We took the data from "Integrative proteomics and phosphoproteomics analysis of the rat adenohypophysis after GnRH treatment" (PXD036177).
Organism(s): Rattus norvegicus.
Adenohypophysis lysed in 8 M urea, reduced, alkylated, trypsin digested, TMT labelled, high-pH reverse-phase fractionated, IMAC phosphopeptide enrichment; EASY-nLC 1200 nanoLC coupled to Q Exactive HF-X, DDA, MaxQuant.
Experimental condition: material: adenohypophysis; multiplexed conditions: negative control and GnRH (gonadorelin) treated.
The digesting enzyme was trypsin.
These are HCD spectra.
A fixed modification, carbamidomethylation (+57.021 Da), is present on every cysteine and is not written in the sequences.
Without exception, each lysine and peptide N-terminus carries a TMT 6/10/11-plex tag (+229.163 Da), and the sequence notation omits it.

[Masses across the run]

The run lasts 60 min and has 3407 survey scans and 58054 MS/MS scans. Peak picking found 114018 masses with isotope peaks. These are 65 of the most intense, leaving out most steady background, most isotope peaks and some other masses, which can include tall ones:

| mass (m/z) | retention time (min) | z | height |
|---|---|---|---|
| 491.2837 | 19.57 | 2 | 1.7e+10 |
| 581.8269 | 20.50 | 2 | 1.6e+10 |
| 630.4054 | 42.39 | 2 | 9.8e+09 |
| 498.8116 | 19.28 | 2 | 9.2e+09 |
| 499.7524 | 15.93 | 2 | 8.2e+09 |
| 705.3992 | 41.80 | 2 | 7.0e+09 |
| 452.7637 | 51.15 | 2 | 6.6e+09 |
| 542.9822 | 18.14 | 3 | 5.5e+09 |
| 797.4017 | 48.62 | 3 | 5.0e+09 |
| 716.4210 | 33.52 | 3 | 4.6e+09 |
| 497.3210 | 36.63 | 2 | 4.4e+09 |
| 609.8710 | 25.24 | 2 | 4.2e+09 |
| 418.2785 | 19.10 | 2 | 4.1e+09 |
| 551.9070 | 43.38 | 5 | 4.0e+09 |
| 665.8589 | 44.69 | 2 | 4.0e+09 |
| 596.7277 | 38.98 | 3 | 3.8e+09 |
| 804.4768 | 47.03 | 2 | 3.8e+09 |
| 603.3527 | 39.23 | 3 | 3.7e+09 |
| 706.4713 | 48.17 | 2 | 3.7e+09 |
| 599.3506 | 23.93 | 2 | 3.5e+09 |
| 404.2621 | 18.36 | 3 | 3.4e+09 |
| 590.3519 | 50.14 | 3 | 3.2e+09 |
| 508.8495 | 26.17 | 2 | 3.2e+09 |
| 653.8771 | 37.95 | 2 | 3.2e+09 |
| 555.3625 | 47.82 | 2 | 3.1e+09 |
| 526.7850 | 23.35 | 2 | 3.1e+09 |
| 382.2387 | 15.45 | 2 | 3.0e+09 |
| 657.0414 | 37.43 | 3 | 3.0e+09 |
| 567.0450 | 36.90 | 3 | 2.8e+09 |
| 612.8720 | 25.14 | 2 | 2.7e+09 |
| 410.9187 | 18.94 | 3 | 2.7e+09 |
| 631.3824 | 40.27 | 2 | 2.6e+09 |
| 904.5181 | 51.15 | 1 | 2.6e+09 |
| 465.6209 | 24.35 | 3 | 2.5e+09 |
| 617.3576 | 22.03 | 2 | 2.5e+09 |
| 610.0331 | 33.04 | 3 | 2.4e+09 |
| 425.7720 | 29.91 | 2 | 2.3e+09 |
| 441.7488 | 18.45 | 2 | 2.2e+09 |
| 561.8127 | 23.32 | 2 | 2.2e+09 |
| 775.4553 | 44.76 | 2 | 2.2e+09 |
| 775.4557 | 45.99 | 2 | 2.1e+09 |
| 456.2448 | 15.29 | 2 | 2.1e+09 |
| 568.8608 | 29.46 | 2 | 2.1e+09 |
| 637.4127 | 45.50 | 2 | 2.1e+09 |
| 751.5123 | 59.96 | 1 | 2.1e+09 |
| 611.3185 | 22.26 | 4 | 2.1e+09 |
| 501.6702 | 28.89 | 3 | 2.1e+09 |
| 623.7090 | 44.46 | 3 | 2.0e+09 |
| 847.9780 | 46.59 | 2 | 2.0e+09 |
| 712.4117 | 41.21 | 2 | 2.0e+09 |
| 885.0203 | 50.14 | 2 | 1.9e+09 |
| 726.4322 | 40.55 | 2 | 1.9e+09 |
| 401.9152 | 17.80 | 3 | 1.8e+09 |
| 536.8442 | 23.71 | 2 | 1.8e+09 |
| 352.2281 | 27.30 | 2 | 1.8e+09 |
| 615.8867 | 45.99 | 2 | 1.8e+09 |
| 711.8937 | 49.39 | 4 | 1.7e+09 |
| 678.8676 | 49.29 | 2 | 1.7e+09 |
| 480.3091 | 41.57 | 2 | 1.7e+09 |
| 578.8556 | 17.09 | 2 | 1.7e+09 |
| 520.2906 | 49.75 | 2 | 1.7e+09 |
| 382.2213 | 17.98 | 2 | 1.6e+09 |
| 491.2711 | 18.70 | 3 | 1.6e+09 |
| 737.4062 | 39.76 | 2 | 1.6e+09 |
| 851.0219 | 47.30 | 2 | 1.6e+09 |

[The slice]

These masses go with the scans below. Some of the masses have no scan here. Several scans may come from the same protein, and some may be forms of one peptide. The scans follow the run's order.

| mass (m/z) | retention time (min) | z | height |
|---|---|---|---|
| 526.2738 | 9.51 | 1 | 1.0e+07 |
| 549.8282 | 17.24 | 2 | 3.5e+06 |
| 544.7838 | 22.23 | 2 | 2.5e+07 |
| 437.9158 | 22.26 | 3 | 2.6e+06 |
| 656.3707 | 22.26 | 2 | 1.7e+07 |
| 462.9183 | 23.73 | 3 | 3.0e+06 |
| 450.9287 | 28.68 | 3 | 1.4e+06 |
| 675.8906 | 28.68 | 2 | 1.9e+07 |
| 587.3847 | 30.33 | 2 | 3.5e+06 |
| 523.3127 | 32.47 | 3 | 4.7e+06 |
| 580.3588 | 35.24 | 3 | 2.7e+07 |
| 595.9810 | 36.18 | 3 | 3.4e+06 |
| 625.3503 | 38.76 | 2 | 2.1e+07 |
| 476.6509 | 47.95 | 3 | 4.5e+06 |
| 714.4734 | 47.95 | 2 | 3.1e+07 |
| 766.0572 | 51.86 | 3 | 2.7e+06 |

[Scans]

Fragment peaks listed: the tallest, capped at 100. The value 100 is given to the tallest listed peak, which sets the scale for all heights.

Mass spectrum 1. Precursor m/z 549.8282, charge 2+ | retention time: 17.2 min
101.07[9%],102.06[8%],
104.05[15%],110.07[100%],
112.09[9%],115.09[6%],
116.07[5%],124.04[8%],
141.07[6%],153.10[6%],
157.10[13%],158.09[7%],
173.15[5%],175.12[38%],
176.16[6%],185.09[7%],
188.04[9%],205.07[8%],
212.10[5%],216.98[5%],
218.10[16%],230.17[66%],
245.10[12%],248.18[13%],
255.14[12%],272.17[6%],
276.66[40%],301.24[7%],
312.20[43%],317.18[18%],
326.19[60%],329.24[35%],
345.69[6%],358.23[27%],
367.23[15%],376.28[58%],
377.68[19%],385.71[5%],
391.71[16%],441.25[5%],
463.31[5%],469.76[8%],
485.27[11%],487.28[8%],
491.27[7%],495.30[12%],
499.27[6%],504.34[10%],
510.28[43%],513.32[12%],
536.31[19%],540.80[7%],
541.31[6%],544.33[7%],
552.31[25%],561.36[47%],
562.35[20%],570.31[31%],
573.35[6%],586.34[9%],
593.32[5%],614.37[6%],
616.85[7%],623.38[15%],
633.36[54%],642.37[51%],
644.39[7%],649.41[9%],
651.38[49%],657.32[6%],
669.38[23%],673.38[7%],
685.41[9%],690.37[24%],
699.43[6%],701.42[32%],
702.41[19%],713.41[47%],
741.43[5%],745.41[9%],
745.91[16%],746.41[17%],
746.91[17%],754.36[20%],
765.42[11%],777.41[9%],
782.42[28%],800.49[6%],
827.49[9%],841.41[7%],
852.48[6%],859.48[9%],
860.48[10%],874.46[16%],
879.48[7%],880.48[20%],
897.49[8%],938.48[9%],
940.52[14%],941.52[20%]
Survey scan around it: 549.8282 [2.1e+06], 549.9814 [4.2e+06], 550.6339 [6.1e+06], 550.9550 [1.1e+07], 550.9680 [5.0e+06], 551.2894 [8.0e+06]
Candidate: QEVIQPR
Confidence: fairly high
Alternative assignments: none
Assigned peaks: 175.12 [y_1] | 272.17 [y_2] | 513.32 [y_4] | 741.43 [y_6] | 358.23 [b_1] | 487.28 [b_2] | 586.34 [b_3] | 699.43 [b_4] | 827.49 [b_5] | 158.09 [y_1-NH3] | 255.14 [y_2-NH3] | 541.31 [precursor-NH3++] | 101.07 [imm. Q] | 102.06 [imm. E] | 112.09 [imm. R-NH3] | 230.17 [whole tag]
Likely also present: QPDVPNHPCK, charge 3, m/z 550.63; its peaks: 376.28 [y_1] | 536.31 [y_2] | 570.31 [b_3] | 633.36 [y_3] | 669.38 [b_4] | 880.48 [b_6]

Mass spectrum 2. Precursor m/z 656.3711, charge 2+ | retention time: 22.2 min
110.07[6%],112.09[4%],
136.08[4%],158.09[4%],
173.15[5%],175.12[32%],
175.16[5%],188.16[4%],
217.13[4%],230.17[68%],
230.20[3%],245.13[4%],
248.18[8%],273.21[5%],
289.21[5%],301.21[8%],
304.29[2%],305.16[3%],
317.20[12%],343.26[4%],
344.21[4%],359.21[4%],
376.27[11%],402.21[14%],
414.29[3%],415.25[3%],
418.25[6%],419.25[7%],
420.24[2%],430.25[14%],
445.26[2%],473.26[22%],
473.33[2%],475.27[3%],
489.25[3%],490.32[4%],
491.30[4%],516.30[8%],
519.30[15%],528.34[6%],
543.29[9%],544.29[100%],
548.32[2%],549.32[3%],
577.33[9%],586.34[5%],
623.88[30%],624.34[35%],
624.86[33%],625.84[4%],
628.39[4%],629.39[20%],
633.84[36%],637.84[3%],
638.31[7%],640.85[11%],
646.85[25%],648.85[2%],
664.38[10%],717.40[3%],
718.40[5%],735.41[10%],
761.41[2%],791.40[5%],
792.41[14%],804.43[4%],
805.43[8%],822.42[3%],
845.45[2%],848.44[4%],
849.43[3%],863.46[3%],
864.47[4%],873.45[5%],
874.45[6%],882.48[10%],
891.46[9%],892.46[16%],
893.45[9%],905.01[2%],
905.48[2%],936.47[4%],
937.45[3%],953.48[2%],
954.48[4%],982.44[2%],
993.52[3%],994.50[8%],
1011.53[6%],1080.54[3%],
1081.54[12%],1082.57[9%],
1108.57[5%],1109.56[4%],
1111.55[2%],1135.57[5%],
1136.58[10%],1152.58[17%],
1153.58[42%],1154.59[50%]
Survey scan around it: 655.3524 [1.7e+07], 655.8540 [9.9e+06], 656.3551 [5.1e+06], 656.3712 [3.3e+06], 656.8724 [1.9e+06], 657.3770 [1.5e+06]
Candidate: AEFASSNK
Confidence: fairly high
Alternative assignments: none
Assigned peaks: 376.27 [y_1] | 490.32 [y_2] | 664.38 [y_4] | 735.41 [y_5] | 882.48 [y_6] | 1011.53 [y_7] | 301.21 [b_1] | 430.25 [b_2] | 577.33 [b_3] | 822.42 [b_6] | 936.47 [b_7] | 717.40 [y_5-H2O] | 718.40 [y_5-NH3] | 359.21 [y_5-H2O++] | 864.47 [y_6-H2O] | 993.52 [y_7-H2O] | 994.50 [y_7-NH3] | 273.21 [a_1] | 549.32 [a_3] | 230.17 [whole tag]

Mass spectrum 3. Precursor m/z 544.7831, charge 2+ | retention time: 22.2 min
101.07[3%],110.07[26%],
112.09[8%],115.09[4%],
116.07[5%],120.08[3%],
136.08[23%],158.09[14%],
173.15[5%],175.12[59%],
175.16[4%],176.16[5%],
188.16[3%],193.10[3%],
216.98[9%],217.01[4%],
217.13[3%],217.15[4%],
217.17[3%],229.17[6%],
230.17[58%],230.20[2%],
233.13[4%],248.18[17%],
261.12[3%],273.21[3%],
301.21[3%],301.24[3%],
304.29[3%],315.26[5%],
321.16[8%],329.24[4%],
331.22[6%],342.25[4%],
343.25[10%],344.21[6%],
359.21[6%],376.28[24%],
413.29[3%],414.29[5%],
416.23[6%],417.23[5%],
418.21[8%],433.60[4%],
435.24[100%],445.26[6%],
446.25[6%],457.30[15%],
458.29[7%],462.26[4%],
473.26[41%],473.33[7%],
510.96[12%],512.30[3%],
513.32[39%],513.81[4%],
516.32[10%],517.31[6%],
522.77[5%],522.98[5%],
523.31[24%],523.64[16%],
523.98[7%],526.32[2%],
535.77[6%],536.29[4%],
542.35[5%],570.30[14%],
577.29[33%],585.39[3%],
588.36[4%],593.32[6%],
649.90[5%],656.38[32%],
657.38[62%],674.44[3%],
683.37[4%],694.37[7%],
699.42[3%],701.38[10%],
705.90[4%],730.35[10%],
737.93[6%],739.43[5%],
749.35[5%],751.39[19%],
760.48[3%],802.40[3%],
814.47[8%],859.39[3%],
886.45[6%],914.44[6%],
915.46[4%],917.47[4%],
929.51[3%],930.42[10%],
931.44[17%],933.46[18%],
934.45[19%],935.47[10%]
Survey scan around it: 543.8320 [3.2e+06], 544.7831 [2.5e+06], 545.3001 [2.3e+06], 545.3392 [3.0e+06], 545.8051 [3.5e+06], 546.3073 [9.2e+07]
Candidate: ESFTGYR
Confidence: fairly high
Alternative assignments: none
Assigned peaks: 175.12 [y_1] | 730.35 [y_6] | 359.21 [b_1] | 446.25 [b_2] | 593.32 [b_3] | 694.37 [b_4] | 751.39 [b_5] | 914.44 [b_6] | 158.09 [y_1-NH3] | 321.16 [y_2-NH3] | 331.22 [a_1] | 535.77 [precursor-H2O++] | 112.09 [imm. R-NH3] | 120.08 [imm. F] | 136.08 [imm. Y] | 230.17 [whole tag]

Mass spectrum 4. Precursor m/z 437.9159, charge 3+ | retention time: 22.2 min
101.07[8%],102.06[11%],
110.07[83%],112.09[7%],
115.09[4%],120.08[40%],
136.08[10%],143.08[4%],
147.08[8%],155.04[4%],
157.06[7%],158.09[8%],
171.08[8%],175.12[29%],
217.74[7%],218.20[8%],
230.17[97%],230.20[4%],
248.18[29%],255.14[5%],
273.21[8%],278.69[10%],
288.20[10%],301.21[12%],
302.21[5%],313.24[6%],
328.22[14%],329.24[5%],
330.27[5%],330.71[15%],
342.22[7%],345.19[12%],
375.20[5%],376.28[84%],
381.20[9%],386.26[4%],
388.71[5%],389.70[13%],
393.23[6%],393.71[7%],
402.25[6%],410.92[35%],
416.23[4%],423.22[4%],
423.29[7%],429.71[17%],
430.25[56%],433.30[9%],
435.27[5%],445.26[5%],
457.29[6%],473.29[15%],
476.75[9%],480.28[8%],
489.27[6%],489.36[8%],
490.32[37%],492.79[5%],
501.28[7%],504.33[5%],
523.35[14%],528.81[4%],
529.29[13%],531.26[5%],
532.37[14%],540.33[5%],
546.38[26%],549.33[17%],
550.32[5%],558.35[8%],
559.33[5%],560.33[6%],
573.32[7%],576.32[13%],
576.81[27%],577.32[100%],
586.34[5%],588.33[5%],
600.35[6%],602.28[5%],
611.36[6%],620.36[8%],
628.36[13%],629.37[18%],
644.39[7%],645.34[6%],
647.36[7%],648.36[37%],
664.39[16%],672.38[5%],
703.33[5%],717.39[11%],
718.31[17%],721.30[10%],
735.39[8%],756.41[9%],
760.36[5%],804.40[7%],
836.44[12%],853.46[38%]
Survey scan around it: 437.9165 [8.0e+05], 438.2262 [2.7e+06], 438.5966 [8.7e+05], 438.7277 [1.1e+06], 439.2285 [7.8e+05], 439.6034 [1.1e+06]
The same neutral mass as scan 2, at another charge and at about the same time. Shared peaks include scan 2's b_1, b_2, b_3, y_1, y_2 and y_4.
Candidate: AEFASSNK
Confidence: high
Alternative assignments: none
Assigned peaks: 376.28 [y_1] | 490.32 [y_2] | 664.39 [y_4] | 301.21 [b_1] | 430.25 [b_2] | 577.32 [b_3] | 648.36 [b_4] | 735.39 [b_5] | 473.29 [y_2-NH3] | 560.33 [y_3-NH3] | 647.36 [y_4-NH3] | 804.40 [b_6-H2O] | 273.21 [a_1] | 402.25 [a_2] | 549.33 [a_3] | 620.36 [a_4] | 102.06 [imm. E] | 120.08 [imm. F] | 230.17 [whole tag]

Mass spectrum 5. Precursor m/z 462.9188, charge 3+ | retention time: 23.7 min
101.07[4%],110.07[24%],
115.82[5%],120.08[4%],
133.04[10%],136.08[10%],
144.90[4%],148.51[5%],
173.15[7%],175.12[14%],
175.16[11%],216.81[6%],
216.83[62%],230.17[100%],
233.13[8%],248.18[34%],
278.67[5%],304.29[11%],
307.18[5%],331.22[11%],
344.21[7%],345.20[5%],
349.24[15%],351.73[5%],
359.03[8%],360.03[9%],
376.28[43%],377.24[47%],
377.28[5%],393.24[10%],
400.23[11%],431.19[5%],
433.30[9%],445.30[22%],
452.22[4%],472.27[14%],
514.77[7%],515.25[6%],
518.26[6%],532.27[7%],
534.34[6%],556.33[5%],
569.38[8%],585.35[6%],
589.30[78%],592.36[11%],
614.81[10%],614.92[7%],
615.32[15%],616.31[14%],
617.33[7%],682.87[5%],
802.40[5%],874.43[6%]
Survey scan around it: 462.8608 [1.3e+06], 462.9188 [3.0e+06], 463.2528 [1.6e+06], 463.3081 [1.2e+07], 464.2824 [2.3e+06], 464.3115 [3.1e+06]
Candidate: NQLCEIPQR
Confidence: fairly high
Alternative assignments: none
Assigned peaks: 175.12 [y_1] | 400.23 [y_3] | 802.40 [y_6] | 344.21 [b_1] | 472.27 [b_2] | 585.35 [b_3] | 874.43 [b_5] | 101.07 [imm. Q] | 133.04 [imm. C(cam)] | 230.17 [whole tag]

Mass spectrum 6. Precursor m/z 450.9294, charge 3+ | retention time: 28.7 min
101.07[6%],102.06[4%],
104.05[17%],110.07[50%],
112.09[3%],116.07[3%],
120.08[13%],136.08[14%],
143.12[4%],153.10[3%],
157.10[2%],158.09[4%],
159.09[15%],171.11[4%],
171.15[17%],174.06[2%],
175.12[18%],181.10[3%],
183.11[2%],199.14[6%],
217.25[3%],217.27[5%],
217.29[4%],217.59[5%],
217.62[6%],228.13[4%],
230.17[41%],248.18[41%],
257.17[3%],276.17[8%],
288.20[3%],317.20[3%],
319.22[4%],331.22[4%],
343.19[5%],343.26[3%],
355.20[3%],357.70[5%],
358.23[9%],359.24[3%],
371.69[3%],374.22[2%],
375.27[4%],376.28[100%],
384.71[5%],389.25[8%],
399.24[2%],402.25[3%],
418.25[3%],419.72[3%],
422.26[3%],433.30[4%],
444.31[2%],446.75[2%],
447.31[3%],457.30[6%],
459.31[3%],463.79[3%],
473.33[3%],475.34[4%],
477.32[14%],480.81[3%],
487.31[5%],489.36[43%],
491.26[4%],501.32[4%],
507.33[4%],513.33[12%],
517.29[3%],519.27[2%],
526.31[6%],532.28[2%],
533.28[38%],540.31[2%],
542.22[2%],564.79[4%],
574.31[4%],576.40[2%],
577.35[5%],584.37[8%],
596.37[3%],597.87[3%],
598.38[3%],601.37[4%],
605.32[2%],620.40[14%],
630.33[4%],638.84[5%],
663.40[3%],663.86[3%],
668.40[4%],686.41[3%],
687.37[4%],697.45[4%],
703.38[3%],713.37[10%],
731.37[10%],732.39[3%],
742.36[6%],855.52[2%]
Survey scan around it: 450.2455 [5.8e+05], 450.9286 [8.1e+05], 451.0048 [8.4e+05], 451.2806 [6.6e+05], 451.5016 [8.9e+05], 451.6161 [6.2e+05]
Candidate: STDPTMIK
Confidence: high
Alternative assignments: none
Assigned peaks: 376.28 [y_1] | 489.36 [y_2] | 620.40 [y_3] | 317.20 [b_1] | 418.25 [b_2] | 533.28 [b_3] | 630.33 [b_4] | 731.37 [b_5] | 359.24 [y_1-NH3] | 713.37 [b_5-H2O] | 703.38 [a_5] | 104.05 [imm. M] | 230.17 [whole tag]

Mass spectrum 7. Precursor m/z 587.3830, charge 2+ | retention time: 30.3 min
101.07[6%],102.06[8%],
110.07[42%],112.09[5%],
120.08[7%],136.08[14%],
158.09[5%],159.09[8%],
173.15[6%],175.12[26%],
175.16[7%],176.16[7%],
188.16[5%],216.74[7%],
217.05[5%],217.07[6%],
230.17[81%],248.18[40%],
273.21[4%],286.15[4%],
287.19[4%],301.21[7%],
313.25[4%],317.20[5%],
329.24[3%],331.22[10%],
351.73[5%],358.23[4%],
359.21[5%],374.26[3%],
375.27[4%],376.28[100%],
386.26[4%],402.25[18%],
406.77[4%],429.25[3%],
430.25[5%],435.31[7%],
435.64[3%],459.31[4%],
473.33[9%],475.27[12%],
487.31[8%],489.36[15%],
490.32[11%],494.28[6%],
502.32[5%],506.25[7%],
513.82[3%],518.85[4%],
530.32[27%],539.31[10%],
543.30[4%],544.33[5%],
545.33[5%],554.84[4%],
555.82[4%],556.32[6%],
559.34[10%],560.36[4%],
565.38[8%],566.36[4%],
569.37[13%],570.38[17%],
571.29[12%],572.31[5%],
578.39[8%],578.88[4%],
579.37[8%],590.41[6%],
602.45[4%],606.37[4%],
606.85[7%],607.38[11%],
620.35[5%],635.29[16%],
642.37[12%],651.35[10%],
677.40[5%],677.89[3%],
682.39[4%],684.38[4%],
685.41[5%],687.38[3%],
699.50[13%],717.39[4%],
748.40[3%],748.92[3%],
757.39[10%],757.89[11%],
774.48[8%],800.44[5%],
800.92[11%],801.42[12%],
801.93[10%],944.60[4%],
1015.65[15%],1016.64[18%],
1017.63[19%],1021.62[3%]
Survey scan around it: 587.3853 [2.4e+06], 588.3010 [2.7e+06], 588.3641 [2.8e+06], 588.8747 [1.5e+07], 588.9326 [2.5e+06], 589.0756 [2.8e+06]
Candidate: SGTPILK
Confidence: fairly high
Alternative assignments: none
Assigned peaks: 376.28 [y_1] | 489.36 [y_2] | 602.45 [y_3] | 699.50 [y_4] | 317.20 [b_1] | 475.27 [b_3] | 572.31 [b_4] | 685.41 [b_5] | 578.39 [precursor-H2O++] | 578.88 [precursor-NH3++] | 230.17 [whole tag]

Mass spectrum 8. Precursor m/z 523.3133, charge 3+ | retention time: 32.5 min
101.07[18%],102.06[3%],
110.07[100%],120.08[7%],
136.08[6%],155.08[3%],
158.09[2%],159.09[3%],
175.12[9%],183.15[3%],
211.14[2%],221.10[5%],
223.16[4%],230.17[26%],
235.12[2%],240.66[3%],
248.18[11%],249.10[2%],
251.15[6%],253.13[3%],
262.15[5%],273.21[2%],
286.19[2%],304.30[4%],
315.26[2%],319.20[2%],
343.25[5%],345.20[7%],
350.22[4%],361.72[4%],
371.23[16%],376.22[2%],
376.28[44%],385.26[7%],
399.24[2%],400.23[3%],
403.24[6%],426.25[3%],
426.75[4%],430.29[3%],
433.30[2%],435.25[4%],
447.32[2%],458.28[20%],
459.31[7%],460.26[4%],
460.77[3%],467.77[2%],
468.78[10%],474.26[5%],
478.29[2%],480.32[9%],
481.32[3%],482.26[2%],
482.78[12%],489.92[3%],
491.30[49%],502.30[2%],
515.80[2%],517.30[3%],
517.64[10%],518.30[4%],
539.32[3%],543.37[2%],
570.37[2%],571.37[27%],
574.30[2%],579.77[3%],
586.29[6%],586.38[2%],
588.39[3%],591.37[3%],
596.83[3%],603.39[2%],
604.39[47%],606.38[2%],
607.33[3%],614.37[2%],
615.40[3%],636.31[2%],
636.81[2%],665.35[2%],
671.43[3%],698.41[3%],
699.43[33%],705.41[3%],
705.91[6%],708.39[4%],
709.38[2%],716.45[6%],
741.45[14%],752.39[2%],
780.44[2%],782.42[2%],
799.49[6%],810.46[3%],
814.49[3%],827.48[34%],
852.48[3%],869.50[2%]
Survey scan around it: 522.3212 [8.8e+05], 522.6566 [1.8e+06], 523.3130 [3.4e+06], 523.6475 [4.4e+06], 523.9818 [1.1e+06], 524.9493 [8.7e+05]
Candidate: DILQQHLDK
Confidence: high
Alternative assignments: none
Assigned peaks: 376.28 [y_1] | 491.30 [y_2] | 604.39 [y_3] | 741.45 [y_4] | 371.23 [y_4++] | 869.50 [y_5] | 345.20 [b_1] | 458.28 [b_2] | 571.37 [b_3] | 699.43 [b_4] | 827.48 [b_5] | 482.78 [b_6++] | 596.83 [b_8++] | 586.38 [y_3-H2O] | 852.48 [y_5-NH3] | 426.25 [y_5-H2O++] | 426.75 [y_5-NH3++] | 810.46 [b_5-NH3] | 474.26 [b_6-NH3++] | 430.29 [a_2] | 543.37 [a_3] | 671.43 [a_4] | 799.49 [a_5] | 517.30 [precursor-H2O+++] | 517.64 [precursor-NH3+++] | 223.16 [int(HL-CO)] | 251.15 [int(HL)] | 101.07 [imm. Q] | 110.07 [imm. H] | 230.17 [whole tag]

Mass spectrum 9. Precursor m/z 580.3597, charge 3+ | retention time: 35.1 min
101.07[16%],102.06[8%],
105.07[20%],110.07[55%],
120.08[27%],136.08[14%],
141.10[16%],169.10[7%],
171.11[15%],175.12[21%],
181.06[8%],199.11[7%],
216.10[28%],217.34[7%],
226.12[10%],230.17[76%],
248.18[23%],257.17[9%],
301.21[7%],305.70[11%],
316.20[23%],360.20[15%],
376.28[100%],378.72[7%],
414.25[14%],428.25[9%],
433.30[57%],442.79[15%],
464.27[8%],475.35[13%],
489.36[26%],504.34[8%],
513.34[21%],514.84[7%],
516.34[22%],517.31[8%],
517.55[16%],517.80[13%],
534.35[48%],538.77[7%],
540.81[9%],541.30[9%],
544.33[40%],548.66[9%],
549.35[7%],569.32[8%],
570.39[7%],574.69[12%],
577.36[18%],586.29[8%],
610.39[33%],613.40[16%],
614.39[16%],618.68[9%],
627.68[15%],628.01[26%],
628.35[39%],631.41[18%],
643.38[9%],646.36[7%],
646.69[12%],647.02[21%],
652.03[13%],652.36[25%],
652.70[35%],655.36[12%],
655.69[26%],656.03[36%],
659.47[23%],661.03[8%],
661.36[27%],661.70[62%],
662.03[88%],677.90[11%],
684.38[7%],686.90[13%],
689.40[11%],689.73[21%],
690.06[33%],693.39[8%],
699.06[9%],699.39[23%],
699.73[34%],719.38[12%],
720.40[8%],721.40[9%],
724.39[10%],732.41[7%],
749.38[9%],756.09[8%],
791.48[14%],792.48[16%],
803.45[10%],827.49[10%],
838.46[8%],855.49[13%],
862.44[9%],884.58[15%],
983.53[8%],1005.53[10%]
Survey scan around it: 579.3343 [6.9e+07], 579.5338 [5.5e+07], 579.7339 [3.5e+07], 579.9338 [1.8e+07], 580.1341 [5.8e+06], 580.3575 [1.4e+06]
Candidate: DRGPTVPQGLLK
Confidence: high
Alternative assignments: none
Assigned peaks: 376.28 [y_1] | 489.36 [y_2] | 659.47 [y_4] | 884.58 [y_6] | 442.79 [y_6++] | 378.72 [b_5++] | 855.49 [b_6] | 428.25 [b_6++] | 540.81 [b_8++] | 569.32 [b_9++] | 534.35 [y_8-NH3++] | 541.30 [b_3-NH3] | 838.46 [b_6-NH3] | 827.49 [a_6] | 574.69 [precursor-NH3+++] | 101.07 [imm. Q] | 230.17 [whole tag]

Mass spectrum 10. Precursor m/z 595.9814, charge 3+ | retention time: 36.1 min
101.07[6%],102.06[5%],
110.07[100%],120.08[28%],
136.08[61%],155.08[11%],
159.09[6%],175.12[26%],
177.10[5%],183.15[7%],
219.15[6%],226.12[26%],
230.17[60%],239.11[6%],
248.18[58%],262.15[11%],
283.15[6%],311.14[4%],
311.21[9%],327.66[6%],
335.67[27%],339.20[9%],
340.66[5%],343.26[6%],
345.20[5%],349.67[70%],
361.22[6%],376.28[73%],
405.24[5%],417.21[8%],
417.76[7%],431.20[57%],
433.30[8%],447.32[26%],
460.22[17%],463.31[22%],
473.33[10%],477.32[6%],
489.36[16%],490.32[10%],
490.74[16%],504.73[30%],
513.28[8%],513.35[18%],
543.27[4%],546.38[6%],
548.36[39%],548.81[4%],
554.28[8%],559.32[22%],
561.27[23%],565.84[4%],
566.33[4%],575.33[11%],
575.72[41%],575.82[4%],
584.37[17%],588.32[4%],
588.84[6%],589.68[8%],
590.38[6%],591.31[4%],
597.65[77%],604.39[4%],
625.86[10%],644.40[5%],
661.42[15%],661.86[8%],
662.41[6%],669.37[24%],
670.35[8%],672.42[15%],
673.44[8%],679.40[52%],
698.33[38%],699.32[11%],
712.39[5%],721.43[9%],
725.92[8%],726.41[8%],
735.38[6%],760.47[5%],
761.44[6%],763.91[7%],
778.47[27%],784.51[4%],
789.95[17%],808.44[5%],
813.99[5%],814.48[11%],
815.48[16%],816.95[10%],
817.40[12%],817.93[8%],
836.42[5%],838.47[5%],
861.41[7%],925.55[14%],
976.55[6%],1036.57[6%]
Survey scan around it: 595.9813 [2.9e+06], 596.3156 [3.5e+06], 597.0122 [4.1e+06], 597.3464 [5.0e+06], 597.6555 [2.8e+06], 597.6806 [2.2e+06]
Candidate: DDTHYFVMTAK
Confidence: high
Alternative assignments: none
Assigned peaks: 376.28 [y_1] | 447.32 [y_2] | 548.36 [y_3] | 679.40 [y_4] | 778.47 [y_5] | 925.55 [y_6] | 345.20 [b_1] | 460.22 [b_2] | 561.27 [b_3] | 698.33 [b_4] | 349.67 [b_4++] | 431.20 [b_5++] | 504.73 [b_6++] | 554.28 [b_7++] | 761.44 [y_5-NH3] | 543.27 [b_3-H2O] | 340.66 [b_4-H2O++] | 239.11 [int(TH)] | 283.15 [int(YF-CO)] | 311.14 [int(YF)] | 110.07 [imm. H] | 120.08 [imm. F] | 136.08 [imm. Y] | 230.17 [whole tag]

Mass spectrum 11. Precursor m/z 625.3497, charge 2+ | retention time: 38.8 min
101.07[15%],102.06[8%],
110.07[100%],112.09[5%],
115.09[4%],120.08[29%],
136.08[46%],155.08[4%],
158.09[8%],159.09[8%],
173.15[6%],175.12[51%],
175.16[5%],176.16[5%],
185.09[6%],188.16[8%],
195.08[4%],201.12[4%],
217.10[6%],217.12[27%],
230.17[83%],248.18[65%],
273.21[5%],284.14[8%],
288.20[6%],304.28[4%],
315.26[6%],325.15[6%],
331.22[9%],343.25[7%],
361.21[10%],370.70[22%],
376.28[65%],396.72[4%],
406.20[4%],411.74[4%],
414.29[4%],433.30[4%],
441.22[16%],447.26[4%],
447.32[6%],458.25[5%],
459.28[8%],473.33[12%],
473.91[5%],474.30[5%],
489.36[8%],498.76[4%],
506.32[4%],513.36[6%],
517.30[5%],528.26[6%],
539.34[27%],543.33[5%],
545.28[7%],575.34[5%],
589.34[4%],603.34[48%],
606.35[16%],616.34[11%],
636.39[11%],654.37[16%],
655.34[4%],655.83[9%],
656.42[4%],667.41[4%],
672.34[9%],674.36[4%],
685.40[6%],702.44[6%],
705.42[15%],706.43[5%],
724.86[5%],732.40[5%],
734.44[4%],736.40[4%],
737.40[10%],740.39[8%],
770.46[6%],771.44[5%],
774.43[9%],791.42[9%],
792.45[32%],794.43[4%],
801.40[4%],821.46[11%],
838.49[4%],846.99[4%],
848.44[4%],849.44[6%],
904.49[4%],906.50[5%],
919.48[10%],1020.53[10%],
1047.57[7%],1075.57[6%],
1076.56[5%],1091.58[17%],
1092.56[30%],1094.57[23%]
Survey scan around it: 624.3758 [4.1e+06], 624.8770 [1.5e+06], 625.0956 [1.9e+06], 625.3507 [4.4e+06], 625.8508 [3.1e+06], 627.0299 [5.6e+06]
Candidate: TQFVSPWR
Confidence: high
Alternative assignments: none
Assigned peaks: 175.12 [y_1] | 458.25 [y_3] | 545.28 [y_4] | 791.42 [y_6] | 919.48 [y_7] | 331.22 [b_1] | 459.28 [b_2] | 606.35 [b_3] | 705.42 [b_4] | 792.45 [b_5] | 1075.57 [b_7] | 158.09 [y_1-NH3] | 441.22 [y_3-NH3] | 528.26 [y_4-NH3] | 774.43 [b_5-H2O] | 616.34 [precursor-H2O++] | 101.07 [imm. Q] | 112.09 [imm. R-NH3] | 120.08 [imm. F] | 159.09 [imm. W] | 230.17 [whole tag]

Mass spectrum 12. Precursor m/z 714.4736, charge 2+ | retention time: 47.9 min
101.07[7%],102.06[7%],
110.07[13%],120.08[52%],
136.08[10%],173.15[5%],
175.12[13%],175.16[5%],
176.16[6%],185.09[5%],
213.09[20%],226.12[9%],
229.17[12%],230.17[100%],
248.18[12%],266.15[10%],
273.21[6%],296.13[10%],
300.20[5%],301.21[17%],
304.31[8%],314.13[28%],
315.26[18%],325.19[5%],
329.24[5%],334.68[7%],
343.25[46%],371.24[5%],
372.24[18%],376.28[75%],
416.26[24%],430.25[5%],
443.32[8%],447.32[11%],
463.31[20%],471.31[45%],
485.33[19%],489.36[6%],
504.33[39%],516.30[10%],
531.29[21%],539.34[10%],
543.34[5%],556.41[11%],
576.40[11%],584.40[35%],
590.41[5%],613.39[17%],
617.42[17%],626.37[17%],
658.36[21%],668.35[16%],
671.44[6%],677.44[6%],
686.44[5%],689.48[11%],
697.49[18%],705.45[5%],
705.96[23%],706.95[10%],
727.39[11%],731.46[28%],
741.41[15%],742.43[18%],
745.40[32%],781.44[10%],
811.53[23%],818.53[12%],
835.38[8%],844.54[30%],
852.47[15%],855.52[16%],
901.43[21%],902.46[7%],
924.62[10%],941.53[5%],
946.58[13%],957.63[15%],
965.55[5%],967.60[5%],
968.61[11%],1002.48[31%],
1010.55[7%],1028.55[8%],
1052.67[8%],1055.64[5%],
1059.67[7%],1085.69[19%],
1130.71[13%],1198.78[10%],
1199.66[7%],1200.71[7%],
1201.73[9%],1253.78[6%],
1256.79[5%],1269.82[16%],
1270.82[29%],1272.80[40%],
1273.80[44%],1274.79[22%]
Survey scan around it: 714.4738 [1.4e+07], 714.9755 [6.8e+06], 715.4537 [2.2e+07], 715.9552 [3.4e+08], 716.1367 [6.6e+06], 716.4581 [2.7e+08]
Candidate: LQILNLGAK
Confidence: high
Alternative assignments: none
Assigned peaks: 376.28 [y_1] | 447.32 [y_2] | 504.33 [y_3] | 617.42 [y_4] | 731.46 [y_5] | 844.54 [y_6] | 957.63 [y_7] | 1085.69 [y_8] | 543.34 [y_8++] | 343.25 [b_1] | 471.31 [b_2] | 584.40 [b_3] | 697.49 [b_4] | 811.53 [b_5] | 924.62 [b_6] | 1052.67 [b_8] | 315.26 [a_1] | 443.32 [a_2] | 556.41 [a_3] | 705.96 [precursor-NH3++] | 101.07 [imm. Q] | 230.17 [whole tag]

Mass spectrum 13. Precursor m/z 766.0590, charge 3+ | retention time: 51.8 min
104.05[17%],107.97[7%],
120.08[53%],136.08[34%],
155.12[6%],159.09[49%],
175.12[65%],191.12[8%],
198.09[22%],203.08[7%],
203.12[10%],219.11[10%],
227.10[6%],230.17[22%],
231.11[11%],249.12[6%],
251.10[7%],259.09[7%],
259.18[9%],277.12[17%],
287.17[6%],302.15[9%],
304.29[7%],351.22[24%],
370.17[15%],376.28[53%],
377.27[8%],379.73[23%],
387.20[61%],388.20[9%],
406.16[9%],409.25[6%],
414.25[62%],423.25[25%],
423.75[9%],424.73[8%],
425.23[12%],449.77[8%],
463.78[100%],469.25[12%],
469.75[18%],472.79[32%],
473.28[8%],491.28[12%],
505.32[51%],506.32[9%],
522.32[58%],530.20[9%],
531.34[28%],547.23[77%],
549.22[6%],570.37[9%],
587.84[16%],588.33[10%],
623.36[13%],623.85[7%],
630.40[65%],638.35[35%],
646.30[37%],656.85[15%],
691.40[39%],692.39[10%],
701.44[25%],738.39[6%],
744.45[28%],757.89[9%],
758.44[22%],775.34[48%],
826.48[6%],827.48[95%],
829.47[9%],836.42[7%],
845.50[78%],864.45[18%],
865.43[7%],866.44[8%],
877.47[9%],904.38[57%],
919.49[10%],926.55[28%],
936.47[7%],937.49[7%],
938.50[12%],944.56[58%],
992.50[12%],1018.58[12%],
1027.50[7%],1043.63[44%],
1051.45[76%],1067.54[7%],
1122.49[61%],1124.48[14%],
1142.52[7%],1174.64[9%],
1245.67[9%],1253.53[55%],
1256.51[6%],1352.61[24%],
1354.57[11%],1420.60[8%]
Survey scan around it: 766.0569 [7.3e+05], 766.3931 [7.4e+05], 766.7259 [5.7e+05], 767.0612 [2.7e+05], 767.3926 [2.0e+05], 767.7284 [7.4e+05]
Candidate: STLVAGSVVMAFEEVCPDR
Confidence: high
Alternative assignments: none
Assigned peaks: 175.12 [y_1] | 387.20 [y_3] | 547.23 [y_4] | 646.30 [y_5] | 775.34 [y_6] | 904.38 [y_7] | 1051.45 [y_8] | 1122.49 [y_9] | 1253.53 [y_10] | 1352.61 [y_11] | 531.34 [b_3] | 630.40 [b_4] | 701.44 [b_5] | 845.50 [b_7] | 944.56 [b_8] | 1043.63 [b_9] | 370.17 [y_3-NH3] | 827.48 [b_7-H2O] | 926.55 [b_8-H2O] | 203.08 [int(MA)] | 203.12 [int(VM-CO)] | 231.11 [int(VM)] | 249.12 [int(FE-CO)] | 259.09 [int(EE)] | 277.12 [int(FE)] | 104.05 [imm. M] | 120.08 [imm. F] | 230.17 [whole tag]

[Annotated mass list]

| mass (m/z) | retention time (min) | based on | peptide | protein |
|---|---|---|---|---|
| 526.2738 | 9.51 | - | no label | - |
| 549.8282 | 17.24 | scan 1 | QEVIQPR | Tmlhe |
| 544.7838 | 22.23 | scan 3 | ESFTGYR | Tmlhe |
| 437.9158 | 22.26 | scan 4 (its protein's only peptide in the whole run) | AEFASSNK | Lztfl1 (rests on one peptide) |
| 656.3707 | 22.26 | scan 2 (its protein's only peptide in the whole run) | AEFASSNK | Lztfl1 (rests on one peptide) |
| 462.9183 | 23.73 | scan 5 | NQLCEIPQR | Lrrc40 |
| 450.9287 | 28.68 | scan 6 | STDPTMIK | Ap3b1 |
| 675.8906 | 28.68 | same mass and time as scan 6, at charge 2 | STDPTMIK | Ap3b1 |
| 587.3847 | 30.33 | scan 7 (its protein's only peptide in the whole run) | SGTPILK | Stk35 (rests on one peptide) |
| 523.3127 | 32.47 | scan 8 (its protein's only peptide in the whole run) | DILQQHLDK | Rbl2 (rests on one peptide) |
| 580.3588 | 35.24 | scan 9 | DRGPTVPQGLLK | Lrrc40 |
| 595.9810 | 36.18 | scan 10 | DDTHYFVMTAK | Mical3 |
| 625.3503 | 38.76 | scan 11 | TQFVSPWR | Ap3b1 |
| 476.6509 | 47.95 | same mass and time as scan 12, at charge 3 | LQILNLGAK | Ap3b1 |
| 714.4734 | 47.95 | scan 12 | LQILNLGAK | Ap3b1 |
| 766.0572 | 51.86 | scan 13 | STLVAGSVVMAFEEVCPDR | Ap3b1 |

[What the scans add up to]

- Scans 1 and 3: 2 peptides of Trimethyllysine dioxygenase, mitochondrial (Tmlhe, Q91ZW6). These scans cover residues 143-149 and 392-398 of its 421 residues.
- Scans 5 and 9: 2 peptides of Leucine rich repeat containing 40 (Lrrc40, A0A8I6GL58). These scans cover residues 22-33 and 435-443 of its 602 residues.
- Scans 6, 11, 12 and 13: 4 peptides of AP-3 complex subunit beta (Ap3b1, A0ABK0LIE5). These scans cover residues 200-218, 254-261, 377-384 and 532-540 of its 1099 residues.